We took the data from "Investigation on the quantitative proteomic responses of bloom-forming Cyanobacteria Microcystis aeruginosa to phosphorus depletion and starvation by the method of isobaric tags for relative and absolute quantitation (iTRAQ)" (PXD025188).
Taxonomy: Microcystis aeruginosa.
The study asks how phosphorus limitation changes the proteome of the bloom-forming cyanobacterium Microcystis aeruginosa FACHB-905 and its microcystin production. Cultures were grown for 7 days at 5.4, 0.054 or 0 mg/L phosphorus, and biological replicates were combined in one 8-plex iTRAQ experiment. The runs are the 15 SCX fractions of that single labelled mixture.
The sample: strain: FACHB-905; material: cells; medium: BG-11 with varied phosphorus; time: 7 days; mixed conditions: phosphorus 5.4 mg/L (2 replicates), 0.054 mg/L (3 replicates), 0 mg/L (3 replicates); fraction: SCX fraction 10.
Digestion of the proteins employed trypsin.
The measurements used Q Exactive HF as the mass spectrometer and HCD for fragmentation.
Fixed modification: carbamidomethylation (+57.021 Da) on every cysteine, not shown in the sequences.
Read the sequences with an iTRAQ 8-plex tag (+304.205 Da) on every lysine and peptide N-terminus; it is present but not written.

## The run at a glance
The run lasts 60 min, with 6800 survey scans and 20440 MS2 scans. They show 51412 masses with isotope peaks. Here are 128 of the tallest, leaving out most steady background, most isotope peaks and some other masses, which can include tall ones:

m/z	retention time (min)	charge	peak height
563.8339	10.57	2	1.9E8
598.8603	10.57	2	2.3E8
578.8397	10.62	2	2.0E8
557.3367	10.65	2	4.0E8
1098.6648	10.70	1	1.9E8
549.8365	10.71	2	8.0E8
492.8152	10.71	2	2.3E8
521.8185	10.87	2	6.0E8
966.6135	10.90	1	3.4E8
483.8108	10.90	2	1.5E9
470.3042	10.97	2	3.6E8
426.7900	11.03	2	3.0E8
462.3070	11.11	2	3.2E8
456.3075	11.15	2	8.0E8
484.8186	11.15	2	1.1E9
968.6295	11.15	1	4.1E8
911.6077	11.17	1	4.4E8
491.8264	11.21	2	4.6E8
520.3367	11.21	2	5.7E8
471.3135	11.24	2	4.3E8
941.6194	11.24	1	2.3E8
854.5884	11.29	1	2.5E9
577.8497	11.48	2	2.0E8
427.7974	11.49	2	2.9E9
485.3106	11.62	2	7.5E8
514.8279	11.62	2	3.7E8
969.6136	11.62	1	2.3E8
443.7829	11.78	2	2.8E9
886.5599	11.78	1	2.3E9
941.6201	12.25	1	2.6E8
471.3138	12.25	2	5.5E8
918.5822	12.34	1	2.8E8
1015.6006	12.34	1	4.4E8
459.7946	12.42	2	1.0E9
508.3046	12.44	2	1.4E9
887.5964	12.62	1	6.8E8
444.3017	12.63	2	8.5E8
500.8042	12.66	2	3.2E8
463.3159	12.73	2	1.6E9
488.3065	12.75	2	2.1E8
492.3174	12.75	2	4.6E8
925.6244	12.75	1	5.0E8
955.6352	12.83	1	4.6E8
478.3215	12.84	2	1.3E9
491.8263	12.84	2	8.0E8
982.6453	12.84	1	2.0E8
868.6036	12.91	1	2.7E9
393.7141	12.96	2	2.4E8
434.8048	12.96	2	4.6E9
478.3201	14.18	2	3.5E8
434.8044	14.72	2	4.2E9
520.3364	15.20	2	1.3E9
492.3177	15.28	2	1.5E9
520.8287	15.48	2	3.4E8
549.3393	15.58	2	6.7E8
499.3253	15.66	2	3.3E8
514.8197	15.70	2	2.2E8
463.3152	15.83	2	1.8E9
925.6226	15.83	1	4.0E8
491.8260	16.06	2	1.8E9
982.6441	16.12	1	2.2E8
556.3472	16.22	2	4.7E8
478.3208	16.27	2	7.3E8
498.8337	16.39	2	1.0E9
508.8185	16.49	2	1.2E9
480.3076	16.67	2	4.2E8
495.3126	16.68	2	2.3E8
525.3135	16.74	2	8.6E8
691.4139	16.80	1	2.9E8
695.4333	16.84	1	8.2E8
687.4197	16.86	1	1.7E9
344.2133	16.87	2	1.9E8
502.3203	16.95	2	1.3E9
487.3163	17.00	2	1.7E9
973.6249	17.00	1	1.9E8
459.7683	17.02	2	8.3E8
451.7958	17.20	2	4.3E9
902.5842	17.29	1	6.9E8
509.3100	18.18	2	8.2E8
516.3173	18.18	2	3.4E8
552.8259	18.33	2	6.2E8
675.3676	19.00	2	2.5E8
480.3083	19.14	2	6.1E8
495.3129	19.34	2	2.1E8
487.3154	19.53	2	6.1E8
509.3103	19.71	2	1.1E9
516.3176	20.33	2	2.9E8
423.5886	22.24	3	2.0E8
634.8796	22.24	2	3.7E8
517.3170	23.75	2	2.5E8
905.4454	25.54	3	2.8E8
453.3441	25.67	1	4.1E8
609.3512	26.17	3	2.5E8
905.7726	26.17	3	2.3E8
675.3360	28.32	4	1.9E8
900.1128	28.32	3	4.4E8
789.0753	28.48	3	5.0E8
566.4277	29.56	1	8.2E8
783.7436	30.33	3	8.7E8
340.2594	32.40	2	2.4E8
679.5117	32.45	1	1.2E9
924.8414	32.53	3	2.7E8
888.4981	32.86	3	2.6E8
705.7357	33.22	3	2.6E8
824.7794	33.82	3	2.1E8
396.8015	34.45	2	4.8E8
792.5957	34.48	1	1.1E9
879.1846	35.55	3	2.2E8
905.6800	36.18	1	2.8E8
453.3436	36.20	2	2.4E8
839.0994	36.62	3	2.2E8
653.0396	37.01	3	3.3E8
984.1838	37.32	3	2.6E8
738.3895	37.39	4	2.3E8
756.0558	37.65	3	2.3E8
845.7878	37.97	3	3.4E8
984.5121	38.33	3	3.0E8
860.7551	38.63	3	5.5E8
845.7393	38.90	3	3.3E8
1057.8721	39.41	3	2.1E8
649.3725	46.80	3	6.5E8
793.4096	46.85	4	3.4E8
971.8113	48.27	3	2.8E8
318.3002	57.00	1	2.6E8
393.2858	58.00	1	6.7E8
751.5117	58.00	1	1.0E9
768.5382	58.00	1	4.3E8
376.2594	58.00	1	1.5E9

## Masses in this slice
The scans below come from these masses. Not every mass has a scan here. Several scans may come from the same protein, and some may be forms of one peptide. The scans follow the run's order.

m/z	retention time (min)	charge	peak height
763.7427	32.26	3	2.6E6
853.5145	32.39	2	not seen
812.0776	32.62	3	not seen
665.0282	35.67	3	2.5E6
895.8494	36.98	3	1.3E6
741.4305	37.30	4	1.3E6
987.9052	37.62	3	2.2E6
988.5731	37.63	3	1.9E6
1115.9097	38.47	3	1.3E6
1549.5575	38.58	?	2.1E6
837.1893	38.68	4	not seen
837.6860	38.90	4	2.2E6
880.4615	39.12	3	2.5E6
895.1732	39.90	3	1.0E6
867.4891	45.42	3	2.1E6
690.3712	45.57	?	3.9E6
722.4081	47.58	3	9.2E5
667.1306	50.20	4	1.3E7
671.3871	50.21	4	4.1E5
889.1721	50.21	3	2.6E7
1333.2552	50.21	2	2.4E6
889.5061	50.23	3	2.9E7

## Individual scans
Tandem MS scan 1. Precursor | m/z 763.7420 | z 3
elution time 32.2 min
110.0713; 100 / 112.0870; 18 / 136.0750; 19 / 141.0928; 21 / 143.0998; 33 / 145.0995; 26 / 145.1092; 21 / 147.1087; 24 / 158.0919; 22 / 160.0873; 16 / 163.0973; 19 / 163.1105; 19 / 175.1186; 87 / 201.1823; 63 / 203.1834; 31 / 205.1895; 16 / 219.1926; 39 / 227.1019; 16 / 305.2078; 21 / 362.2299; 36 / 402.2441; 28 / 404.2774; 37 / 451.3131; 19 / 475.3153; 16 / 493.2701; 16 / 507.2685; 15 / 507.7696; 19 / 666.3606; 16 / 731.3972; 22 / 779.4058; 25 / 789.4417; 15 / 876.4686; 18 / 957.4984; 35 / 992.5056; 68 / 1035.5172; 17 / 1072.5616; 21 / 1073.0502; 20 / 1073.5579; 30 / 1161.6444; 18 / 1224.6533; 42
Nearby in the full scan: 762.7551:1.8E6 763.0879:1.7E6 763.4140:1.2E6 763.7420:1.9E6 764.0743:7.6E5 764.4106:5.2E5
Candidate: GICCLRPGLPEISENIR isolated at M+1 (fairly confident, 90%)
Marked peaks:
mz,ion
175.1186,y1
402.2441,y3
731.3972,y6
957.4984,y8
1224.6533,y11
362.2299,b1
475.3153,b2
666.3606,b9++
779.4058,b11++
158.0919,y1-NH3
992.5056,b15-NH3++
112.0870,imm(R-NH3)

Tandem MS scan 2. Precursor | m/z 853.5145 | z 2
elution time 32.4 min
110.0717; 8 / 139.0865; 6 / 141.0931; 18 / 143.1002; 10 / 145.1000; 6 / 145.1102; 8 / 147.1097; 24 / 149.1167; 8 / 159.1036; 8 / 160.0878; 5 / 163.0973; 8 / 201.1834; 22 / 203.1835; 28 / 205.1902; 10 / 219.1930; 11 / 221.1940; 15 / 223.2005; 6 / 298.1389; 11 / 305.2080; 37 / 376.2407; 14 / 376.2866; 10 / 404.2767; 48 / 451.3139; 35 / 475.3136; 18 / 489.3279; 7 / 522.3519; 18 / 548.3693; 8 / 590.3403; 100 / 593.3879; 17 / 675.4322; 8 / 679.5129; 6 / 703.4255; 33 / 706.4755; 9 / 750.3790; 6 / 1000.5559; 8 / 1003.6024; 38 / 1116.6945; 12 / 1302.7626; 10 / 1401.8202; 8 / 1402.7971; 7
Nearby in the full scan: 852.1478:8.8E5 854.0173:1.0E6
Candidate: VADIPAEIAAK (confident, 99%)
Marked peaks:
mz,ion
451.3139,y1
522.3519,y2
593.3879,y3
706.4755,y4
1003.6024,y7
1116.6945,y8
1302.7626,y10
404.2767,b1
475.3136,b2
590.3403,b3
703.4255,b4
1000.5559,b7
376.2866,a1
675.4322,a4
298.1389,int PAE
305.2080,intact tag

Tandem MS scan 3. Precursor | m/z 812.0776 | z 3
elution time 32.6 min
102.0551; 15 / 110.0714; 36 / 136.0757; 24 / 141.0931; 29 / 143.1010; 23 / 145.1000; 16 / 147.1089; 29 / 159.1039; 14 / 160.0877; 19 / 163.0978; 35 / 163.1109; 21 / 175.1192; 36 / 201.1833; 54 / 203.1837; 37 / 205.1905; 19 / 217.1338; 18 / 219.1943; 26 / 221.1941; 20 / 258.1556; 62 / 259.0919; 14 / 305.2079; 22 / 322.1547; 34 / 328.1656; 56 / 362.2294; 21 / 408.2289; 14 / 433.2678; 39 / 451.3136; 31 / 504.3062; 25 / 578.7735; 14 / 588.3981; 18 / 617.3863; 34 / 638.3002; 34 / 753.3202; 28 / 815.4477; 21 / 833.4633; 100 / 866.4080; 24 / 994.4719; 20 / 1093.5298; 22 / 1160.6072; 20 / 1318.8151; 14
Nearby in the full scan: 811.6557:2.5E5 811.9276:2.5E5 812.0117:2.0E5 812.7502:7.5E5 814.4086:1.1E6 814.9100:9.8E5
Candidate: QALSEPFTVVQIDAHGDM(+15.99)R (fairly confident, 90%)
Marked peaks:
mz,ion
175.1192,y1
322.1547,y2
433.2678,b1
504.3062,b2
617.3863,b3
833.4633,b5
258.1556,y2-CH4SO
638.3002,y6-CH4SO
753.3202,y7-CH4SO
866.4080,y8-CH4SO
994.4719,y9-CH4SO
1093.5298,y10-CH4SO
815.4477,b5-H2O
1160.6072,b8-H2O
102.0551,imm(E)
110.0714,imm(H)

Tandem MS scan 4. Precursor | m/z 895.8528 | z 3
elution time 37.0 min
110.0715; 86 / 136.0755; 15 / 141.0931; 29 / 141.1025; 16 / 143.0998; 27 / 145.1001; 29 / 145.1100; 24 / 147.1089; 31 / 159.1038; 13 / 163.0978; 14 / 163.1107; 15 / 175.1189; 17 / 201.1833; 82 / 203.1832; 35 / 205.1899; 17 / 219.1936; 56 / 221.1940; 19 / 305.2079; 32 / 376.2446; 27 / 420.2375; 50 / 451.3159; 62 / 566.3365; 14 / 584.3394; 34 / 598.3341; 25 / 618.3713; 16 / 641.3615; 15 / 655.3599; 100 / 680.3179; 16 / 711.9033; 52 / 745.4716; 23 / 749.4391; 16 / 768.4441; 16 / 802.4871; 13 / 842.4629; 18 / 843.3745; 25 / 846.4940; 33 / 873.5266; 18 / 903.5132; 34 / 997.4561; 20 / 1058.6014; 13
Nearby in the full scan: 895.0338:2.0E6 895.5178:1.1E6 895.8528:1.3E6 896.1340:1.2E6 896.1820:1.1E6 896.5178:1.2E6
Candidate: ALEIAAAGGHNLIFVGPPGSGK isolated at M+1 (confident, 99%)
Marked peaks:
mz,ion
451.3159,y1
749.4391,y5
846.4940,y6
903.5132,y7
842.4629,y14++
376.2446,b1
618.3713,b3
802.4871,b5
873.5266,b6
1058.6014,b9
598.3341,b10++
655.3599,b11++
711.9033,b12++
768.4441,b13++
110.0715,imm(H)
305.2079,intact tag

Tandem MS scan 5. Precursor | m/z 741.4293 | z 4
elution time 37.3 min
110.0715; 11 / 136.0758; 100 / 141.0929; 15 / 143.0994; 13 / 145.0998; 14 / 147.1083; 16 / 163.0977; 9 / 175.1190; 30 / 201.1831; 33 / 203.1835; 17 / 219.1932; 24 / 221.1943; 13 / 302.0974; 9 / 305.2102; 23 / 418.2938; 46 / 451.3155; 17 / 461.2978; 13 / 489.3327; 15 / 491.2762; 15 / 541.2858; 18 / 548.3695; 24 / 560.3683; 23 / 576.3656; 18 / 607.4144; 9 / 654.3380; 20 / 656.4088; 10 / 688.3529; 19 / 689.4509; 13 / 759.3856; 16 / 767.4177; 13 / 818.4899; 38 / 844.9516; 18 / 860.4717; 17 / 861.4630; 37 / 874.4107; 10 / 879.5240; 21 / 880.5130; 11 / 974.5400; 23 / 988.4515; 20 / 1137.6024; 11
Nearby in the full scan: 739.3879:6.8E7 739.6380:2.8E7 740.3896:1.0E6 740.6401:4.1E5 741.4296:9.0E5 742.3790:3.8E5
Candidate: ITGLELGADDYVVKPFSPK isolated at M+1 (fairly confident, 90%)
Marked peaks:
mz,ion
451.3155,y1
548.3695,y2
879.5240,y5
656.4088,y6++
418.2938,b1
576.3656,b3
689.4509,b4
818.4899,b5
302.0974,int ADD
136.0758,imm(Y)
305.2102,intact tag

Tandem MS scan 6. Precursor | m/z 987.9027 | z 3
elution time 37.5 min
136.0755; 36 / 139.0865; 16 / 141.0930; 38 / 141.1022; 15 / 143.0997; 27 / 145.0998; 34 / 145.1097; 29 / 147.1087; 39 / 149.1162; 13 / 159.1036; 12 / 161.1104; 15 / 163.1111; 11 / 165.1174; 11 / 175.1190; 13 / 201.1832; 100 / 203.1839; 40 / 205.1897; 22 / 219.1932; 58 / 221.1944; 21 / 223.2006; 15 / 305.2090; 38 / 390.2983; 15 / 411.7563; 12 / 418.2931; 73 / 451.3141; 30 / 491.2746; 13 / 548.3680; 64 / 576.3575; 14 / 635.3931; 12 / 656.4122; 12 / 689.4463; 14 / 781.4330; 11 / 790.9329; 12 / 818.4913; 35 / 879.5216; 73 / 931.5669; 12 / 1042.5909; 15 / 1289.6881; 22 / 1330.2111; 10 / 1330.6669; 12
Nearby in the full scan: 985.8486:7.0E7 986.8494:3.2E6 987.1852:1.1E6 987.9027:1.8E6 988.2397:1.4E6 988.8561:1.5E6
Candidate: ITGLELGADDYVVKPFSPK (confident, 99%)
Marked peaks:
mz,ion
451.3141,y1
548.3680,y2
635.3931,y3
879.5216,y5
656.4122,y6++
418.2931,b1
576.3575,b3
689.4463,b4
818.4913,b5
931.5669,b6
1289.6881,b10
390.2983,a1
136.0755,imm(Y)
305.2090,intact tag

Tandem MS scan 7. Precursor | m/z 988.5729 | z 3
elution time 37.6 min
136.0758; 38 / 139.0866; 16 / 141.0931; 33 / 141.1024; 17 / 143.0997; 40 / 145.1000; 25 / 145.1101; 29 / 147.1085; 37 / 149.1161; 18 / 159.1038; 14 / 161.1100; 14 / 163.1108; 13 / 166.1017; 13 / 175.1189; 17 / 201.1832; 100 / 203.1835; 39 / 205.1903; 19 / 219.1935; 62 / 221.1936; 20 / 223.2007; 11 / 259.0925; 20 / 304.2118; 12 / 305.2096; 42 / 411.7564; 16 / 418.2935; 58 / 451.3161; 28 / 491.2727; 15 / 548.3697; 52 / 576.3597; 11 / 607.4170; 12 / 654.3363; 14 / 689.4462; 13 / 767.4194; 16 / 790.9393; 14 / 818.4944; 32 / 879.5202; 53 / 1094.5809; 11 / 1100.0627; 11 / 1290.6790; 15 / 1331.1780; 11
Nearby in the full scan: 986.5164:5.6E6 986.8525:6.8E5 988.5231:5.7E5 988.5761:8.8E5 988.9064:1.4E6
Candidate: ITGLELGADDYVVKPFSPK isolated at M+2 (fairly confident, 90%)
Marked peaks:
mz,ion
451.3161,y1
548.3697,y2
879.5202,y5
418.2935,b1
576.3597,b3
689.4462,b4
818.4944,b5
136.0758,imm(Y)
305.2096,intact tag

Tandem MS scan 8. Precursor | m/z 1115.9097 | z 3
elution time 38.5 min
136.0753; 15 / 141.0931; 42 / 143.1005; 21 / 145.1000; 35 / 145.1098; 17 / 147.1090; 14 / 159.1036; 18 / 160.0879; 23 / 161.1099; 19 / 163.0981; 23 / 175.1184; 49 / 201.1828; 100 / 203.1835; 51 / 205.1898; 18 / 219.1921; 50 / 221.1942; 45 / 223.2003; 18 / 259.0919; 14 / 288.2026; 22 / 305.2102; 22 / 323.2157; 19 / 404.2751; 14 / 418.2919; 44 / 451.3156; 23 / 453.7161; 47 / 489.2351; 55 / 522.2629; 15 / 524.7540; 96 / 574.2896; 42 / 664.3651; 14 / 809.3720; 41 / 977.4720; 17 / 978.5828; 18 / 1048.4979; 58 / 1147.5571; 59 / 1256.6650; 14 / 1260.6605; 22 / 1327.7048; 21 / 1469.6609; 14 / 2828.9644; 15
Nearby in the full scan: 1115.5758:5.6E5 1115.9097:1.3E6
Candidate: GCETGPAAVITASQQLEAYDEELKR isolated at M+1 (leaning, 80%); or GCETGPAAVITASQ(+0.98)QLEAYDEELKR (doubtful, 5%); or GCETGPAAVITASQQ(+0.98)LEAYDEELKR (doubtful, 5%)
Deamidation and a 13C precursor both add about 1 Da.
Marked peaks for the first candidate:
mz,ion
175.1184,y1
978.5828,y5
1256.6650,y7
1327.7048,y8
664.3651,y8++
522.2629,b2
809.3720,b5
977.4720,b7
1048.4979,b8
1147.5571,b9
1260.6605,b10
136.0753,imm(Y)
305.2102,intact tag

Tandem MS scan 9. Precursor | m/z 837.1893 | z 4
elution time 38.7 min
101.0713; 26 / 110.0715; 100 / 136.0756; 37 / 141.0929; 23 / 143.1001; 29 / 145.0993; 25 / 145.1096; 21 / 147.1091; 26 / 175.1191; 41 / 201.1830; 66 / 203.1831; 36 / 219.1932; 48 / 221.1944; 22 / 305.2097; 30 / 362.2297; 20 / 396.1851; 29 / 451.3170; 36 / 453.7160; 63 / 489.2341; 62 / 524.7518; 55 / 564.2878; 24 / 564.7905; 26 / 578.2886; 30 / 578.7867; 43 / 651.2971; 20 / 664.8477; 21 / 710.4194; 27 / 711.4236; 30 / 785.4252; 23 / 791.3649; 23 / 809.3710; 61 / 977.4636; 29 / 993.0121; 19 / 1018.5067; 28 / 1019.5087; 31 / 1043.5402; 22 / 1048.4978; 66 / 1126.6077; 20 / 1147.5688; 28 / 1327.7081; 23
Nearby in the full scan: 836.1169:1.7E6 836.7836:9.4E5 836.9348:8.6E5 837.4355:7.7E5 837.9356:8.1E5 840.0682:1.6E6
Candidate: GCETGPAAVITASQQLEAYDEELKR isolated at M+1 (leaning, 70%); or GCETGPAAVITASQQ(+0.98)LEAYDEELKR (doubtful, 10%); or GCETGPAAVITASQ(+0.98)QLEAYDEELKR (doubtful, 10%)
Deamidation and a 13C precursor both add about 1 Da.
Marked peaks for the first candidate:
mz,ion
175.1191,y1
1327.7081,y8
785.4252,y10++
362.2297,b1
651.2971,b3
809.3710,b5
977.4636,b7
1048.4978,b8
1147.5688,b9
791.3649,b5-H2O
101.0713,imm(Q)
136.0756,imm(Y)
305.2097,intact tag

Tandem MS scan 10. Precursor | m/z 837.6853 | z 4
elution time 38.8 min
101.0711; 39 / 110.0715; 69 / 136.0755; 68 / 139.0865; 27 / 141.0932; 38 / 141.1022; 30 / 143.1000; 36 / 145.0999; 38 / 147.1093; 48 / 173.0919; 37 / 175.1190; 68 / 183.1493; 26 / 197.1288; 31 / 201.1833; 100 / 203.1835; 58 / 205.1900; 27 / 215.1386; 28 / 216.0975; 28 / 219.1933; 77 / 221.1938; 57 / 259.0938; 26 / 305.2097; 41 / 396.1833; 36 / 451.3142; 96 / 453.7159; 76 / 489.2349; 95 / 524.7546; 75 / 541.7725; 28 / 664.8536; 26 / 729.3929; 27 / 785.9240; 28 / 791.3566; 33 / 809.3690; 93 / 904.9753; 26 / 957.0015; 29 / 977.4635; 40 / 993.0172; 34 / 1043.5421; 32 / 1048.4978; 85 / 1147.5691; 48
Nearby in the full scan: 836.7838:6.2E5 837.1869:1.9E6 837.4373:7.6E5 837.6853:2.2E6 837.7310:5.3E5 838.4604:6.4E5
Candidate: GCETGPAAVITASQQLEAYDEELKR isolated at M+3 (leaning, 70%); or GCETGPAAVITASQ(+0.98)QLEAYDEELKR isolated at M+2 (doubtful, 10%); or GCETGPAAVITASQQ(+0.98)LEAYDEELKR isolated at M+2 (doubtful, 10%)
Deamidation and a 13C precursor both add about 1 Da.
Marked peaks for the first candidate:
mz,ion
175.1190,y1
957.0015,y13++
809.3690,b5
977.4635,b7
1048.4978,b8
1147.5691,b9
904.9753,y12-NH3++
791.3566,b5-H2O
101.0711,imm(Q)
136.0755,imm(Y)
305.2097,intact tag

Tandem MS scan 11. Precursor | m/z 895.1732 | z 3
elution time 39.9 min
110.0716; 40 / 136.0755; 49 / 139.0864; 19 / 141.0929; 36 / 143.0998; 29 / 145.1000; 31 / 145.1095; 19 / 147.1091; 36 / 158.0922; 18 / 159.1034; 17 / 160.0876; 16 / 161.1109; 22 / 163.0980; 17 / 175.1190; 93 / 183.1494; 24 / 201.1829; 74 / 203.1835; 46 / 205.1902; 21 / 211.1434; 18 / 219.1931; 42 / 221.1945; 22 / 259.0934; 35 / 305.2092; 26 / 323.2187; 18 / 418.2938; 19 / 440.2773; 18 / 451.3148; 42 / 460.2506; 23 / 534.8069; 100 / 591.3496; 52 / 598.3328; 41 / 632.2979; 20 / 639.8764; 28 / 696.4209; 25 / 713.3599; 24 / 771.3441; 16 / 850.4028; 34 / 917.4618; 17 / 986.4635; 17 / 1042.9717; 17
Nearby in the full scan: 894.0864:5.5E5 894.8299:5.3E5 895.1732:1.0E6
Candidate: KESDIPIIM(+15.99)LTALGDVADR isolated at M+2 (fairly confident, 90%)
Marked peaks:
mz,ion
175.1190,y1
460.2506,y4
632.2979,y6
917.4618,y9
534.8069,b4++
591.3496,b5++
639.8764,b6++
696.4209,b7++
158.0922,y1-NH3
305.2092,intact tag

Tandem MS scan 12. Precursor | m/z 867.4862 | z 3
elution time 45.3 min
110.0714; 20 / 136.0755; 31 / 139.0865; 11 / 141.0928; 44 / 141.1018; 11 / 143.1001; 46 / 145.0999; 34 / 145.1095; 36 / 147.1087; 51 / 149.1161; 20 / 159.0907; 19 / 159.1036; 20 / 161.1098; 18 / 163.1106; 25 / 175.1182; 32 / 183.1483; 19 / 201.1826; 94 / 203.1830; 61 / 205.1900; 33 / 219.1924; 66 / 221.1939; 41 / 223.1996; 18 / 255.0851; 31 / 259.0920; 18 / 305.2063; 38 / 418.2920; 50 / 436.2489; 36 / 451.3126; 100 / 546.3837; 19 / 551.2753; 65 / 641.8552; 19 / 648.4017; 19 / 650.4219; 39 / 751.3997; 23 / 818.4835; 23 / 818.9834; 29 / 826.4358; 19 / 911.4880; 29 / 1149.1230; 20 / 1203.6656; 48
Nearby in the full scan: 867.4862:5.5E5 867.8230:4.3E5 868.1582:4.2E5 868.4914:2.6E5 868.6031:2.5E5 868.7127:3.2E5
Candidate: MN(+0.98)SIVDKPIIEALYAASR (leaning, 80%); or anything else (doubtful, 20%)
Marked peaks:
mz,ion
175.1182,y1
1203.6656,y11
818.4835,y12++
436.2489,b1
551.2753,b2
751.3997,b4
136.0755,imm(Y)
818.9834,y12++ 13C

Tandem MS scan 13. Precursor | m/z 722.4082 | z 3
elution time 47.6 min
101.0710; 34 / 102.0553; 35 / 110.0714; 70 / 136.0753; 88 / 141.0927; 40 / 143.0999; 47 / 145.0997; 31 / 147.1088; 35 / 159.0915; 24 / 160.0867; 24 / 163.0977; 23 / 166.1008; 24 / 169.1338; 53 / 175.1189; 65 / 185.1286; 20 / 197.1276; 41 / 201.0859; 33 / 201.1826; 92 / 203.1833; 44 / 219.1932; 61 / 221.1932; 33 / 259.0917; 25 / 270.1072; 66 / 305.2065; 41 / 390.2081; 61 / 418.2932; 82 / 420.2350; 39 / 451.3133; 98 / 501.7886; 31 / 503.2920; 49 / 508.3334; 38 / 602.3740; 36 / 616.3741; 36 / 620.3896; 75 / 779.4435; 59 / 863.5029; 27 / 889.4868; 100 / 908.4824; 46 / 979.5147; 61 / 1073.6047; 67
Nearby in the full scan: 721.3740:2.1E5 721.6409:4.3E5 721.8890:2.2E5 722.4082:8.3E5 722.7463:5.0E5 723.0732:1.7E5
Candidate: ITTPGDLAIAEYILSQR (confident, 99%)
Marked peaks:
mz,ion
175.1189,y1
390.2081,y3
503.2920,y4
616.3741,y5
779.4435,y6
908.4824,y7
979.5147,y8
418.2932,b1
620.3896,b3
889.4868,b6
1073.6047,b8
602.3740,b3-H2O
185.1286,int LA
201.0859,int AE
270.1072,int PGD
101.0710,imm(Q)
102.0553,imm(E)
136.0753,imm(Y)

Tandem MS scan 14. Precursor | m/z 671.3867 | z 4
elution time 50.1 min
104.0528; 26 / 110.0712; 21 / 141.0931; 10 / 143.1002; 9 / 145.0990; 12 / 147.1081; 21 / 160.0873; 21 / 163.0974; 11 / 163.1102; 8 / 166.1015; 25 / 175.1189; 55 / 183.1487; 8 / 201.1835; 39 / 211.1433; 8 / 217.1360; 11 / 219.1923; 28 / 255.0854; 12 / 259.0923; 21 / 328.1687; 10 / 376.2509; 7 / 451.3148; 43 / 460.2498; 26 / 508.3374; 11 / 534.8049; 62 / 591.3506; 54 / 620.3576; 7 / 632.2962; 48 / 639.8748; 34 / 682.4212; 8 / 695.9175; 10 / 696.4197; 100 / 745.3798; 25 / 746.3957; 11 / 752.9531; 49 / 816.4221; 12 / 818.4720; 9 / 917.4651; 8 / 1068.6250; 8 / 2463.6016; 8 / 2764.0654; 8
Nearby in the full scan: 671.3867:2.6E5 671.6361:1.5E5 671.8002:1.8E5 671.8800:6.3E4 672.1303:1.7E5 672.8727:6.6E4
Candidate: KESDIPIIM(+15.99)LTALGDVADR isolated at M+1 (fairly confident, 90%)
Marked peaks:
mz,ion
175.1189,y1
460.2498,y4
632.2962,y6
745.3798,y7
816.4221,y8
917.4651,y9
1068.6250,b4
534.8049,b4++
591.3506,b5++
639.8748,b6++
696.4197,b7++
752.9531,b8++
183.1487,int IP-CO
211.1433,int IP
104.0528,imm(M)

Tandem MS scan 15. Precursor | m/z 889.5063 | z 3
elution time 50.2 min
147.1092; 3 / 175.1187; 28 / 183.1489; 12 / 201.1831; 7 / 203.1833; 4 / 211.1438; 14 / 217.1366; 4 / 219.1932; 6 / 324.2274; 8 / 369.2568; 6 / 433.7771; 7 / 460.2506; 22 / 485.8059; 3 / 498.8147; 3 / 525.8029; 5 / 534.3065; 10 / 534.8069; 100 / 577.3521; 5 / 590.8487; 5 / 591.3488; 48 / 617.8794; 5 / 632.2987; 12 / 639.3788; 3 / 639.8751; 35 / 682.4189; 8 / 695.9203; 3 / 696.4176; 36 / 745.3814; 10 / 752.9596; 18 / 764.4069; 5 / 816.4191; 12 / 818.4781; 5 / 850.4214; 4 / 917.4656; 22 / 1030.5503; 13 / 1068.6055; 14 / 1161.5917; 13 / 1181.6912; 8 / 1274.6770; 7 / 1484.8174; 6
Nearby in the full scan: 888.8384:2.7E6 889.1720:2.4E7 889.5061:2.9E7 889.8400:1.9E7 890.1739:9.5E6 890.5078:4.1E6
Candidate: KESDIPIIMLTALGDVADR isolated at M+1 (confident, 99%)
Marked peaks:
mz,ion
175.1187,y1
460.2506,y4
632.2987,y6
745.3814,y7
816.4191,y8
917.4656,y9
1030.5503,y10
1161.5917,y11
1274.6770,y12
1484.8174,y14
369.2568,b1++
433.7771,b2++
1068.6055,b4
534.8069,b4++
1181.6912,b5
591.3488,b5++
639.8751,b6++
696.4176,b7++
752.9596,b8++
818.4781,b9++
525.8029,b4-H2O++
183.1489,int IP-CO
211.1438,int IP
324.2274,int IPI

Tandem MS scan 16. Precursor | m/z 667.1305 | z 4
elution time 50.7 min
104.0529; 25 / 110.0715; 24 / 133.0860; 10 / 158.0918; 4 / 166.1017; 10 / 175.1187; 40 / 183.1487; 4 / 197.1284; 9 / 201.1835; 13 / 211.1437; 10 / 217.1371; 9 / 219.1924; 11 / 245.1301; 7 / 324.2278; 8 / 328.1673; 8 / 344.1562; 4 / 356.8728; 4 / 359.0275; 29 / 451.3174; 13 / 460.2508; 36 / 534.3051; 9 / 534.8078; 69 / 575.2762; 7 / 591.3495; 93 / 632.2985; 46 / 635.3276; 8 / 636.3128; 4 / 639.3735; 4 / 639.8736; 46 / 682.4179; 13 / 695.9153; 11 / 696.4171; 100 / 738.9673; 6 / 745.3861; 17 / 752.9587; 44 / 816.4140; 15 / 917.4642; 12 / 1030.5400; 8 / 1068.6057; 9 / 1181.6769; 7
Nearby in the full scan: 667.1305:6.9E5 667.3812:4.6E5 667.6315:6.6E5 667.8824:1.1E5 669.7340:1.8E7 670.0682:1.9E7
Candidate: KESDIPIIMLTALGDVADR (confident, 99%)
Marked peaks:
mz,ion
175.1187,y1
460.2508,y4
575.2762,y5
632.2985,y6
745.3861,y7
816.4140,y8
917.4642,y9
1030.5400,y10
1068.6057,b4
534.8078,b4++
1181.6769,b5
591.3495,b5++
639.8736,b6++
696.4171,b7++
752.9587,b8++
158.0918,y1-NH3
344.1562,y3-NH3
183.1487,int IP-CO
211.1437,int IP
217.1371,int IM-CO
245.1301,int IM
324.2278,int IPI
104.0529,imm(M)

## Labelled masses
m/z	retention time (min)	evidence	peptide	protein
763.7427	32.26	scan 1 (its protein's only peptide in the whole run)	GICCLRPGLPEISENIR isolated at M+1	ppk (rests on one peptide)
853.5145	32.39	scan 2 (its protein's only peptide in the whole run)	VADIPAEIAAK	tsf (rests on one peptide)
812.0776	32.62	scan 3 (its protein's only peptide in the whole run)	QALSEPFTVVQIDAHGDM(+15.99)R	Arginase (B0JUT4) (rests on one peptide)
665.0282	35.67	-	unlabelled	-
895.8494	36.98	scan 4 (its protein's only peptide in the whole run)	ALEIAAAGGHNLIFVGPPGSGK isolated at M+1	comM (rests on one peptide)
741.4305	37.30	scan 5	ITGLELGADDYVVKPFSPK isolated at M+1	Probable transcriptional regulator ycf27 (B0JG33)
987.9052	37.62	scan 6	ITGLELGADDYVVKPFSPK	Probable transcriptional regulator ycf27 (B0JG33)
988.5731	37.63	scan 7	ITGLELGADDYVVKPFSPK isolated at M+2	Probable transcriptional regulator ycf27 (B0JG33)
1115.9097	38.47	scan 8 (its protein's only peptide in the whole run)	GCETGPAAVITASQQLEAYDEELKR isolated at M+1 (uncertain)	Arginase (B0JUT4) (rests on one peptide)
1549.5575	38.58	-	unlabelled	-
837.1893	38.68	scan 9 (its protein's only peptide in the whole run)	GCETGPAAVITASQQLEAYDEELKR isolated at M+1 (uncertain)	Arginase (B0JUT4) (rests on one peptide)
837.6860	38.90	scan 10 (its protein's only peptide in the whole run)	GCETGPAAVITASQQLEAYDEELKR isolated at M+3 (uncertain)	Arginase (B0JUT4) (rests on one peptide)
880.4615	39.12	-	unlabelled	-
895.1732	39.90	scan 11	KESDIPIIM(+15.99)LTALGDVADR isolated at M+2	Probable transcriptional regulator ycf27 (B0JG33)
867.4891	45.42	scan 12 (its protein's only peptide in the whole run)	MN(+0.98)SIVDKPIIEALYAASR (uncertain)	ppk, if the peptide is right (rests on one peptide)
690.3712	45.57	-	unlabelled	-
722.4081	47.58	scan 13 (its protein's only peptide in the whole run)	ITTPGDLAIAEYILSQR	ispD (rests on one peptide)
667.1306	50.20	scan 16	KESDIPIIMLTALGDVADR	Probable transcriptional regulator ycf27 (B0JG33)
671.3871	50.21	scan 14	KESDIPIIM(+15.99)LTALGDVADR isolated at M+1	Probable transcriptional regulator ycf27 (B0JG33)
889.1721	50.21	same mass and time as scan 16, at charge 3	KESDIPIIMLTALGDVADR	Probable transcriptional regulator ycf27 (B0JG33)
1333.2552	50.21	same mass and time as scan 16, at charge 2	KESDIPIIMLTALGDVADR	Probable transcriptional regulator ycf27 (B0JG33)
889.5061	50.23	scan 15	KESDIPIIMLTALGDVADR isolated at M+1	Probable transcriptional regulator ycf27 (B0JG33)

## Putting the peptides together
- Scans 3, 8, 9 and 10: 2 peptides of Arginase (MAE_47100, B0JUT4). These scans cover residues 42-66 and 131-149 of its 299 residues.
- Scans 5, 6, 7, 11, 14, 15 and 16: 2 peptides of Probable transcriptional regulator ycf27 (MAE_22160, B0JG33). These scans cover residues 77-114 of its 246 residues.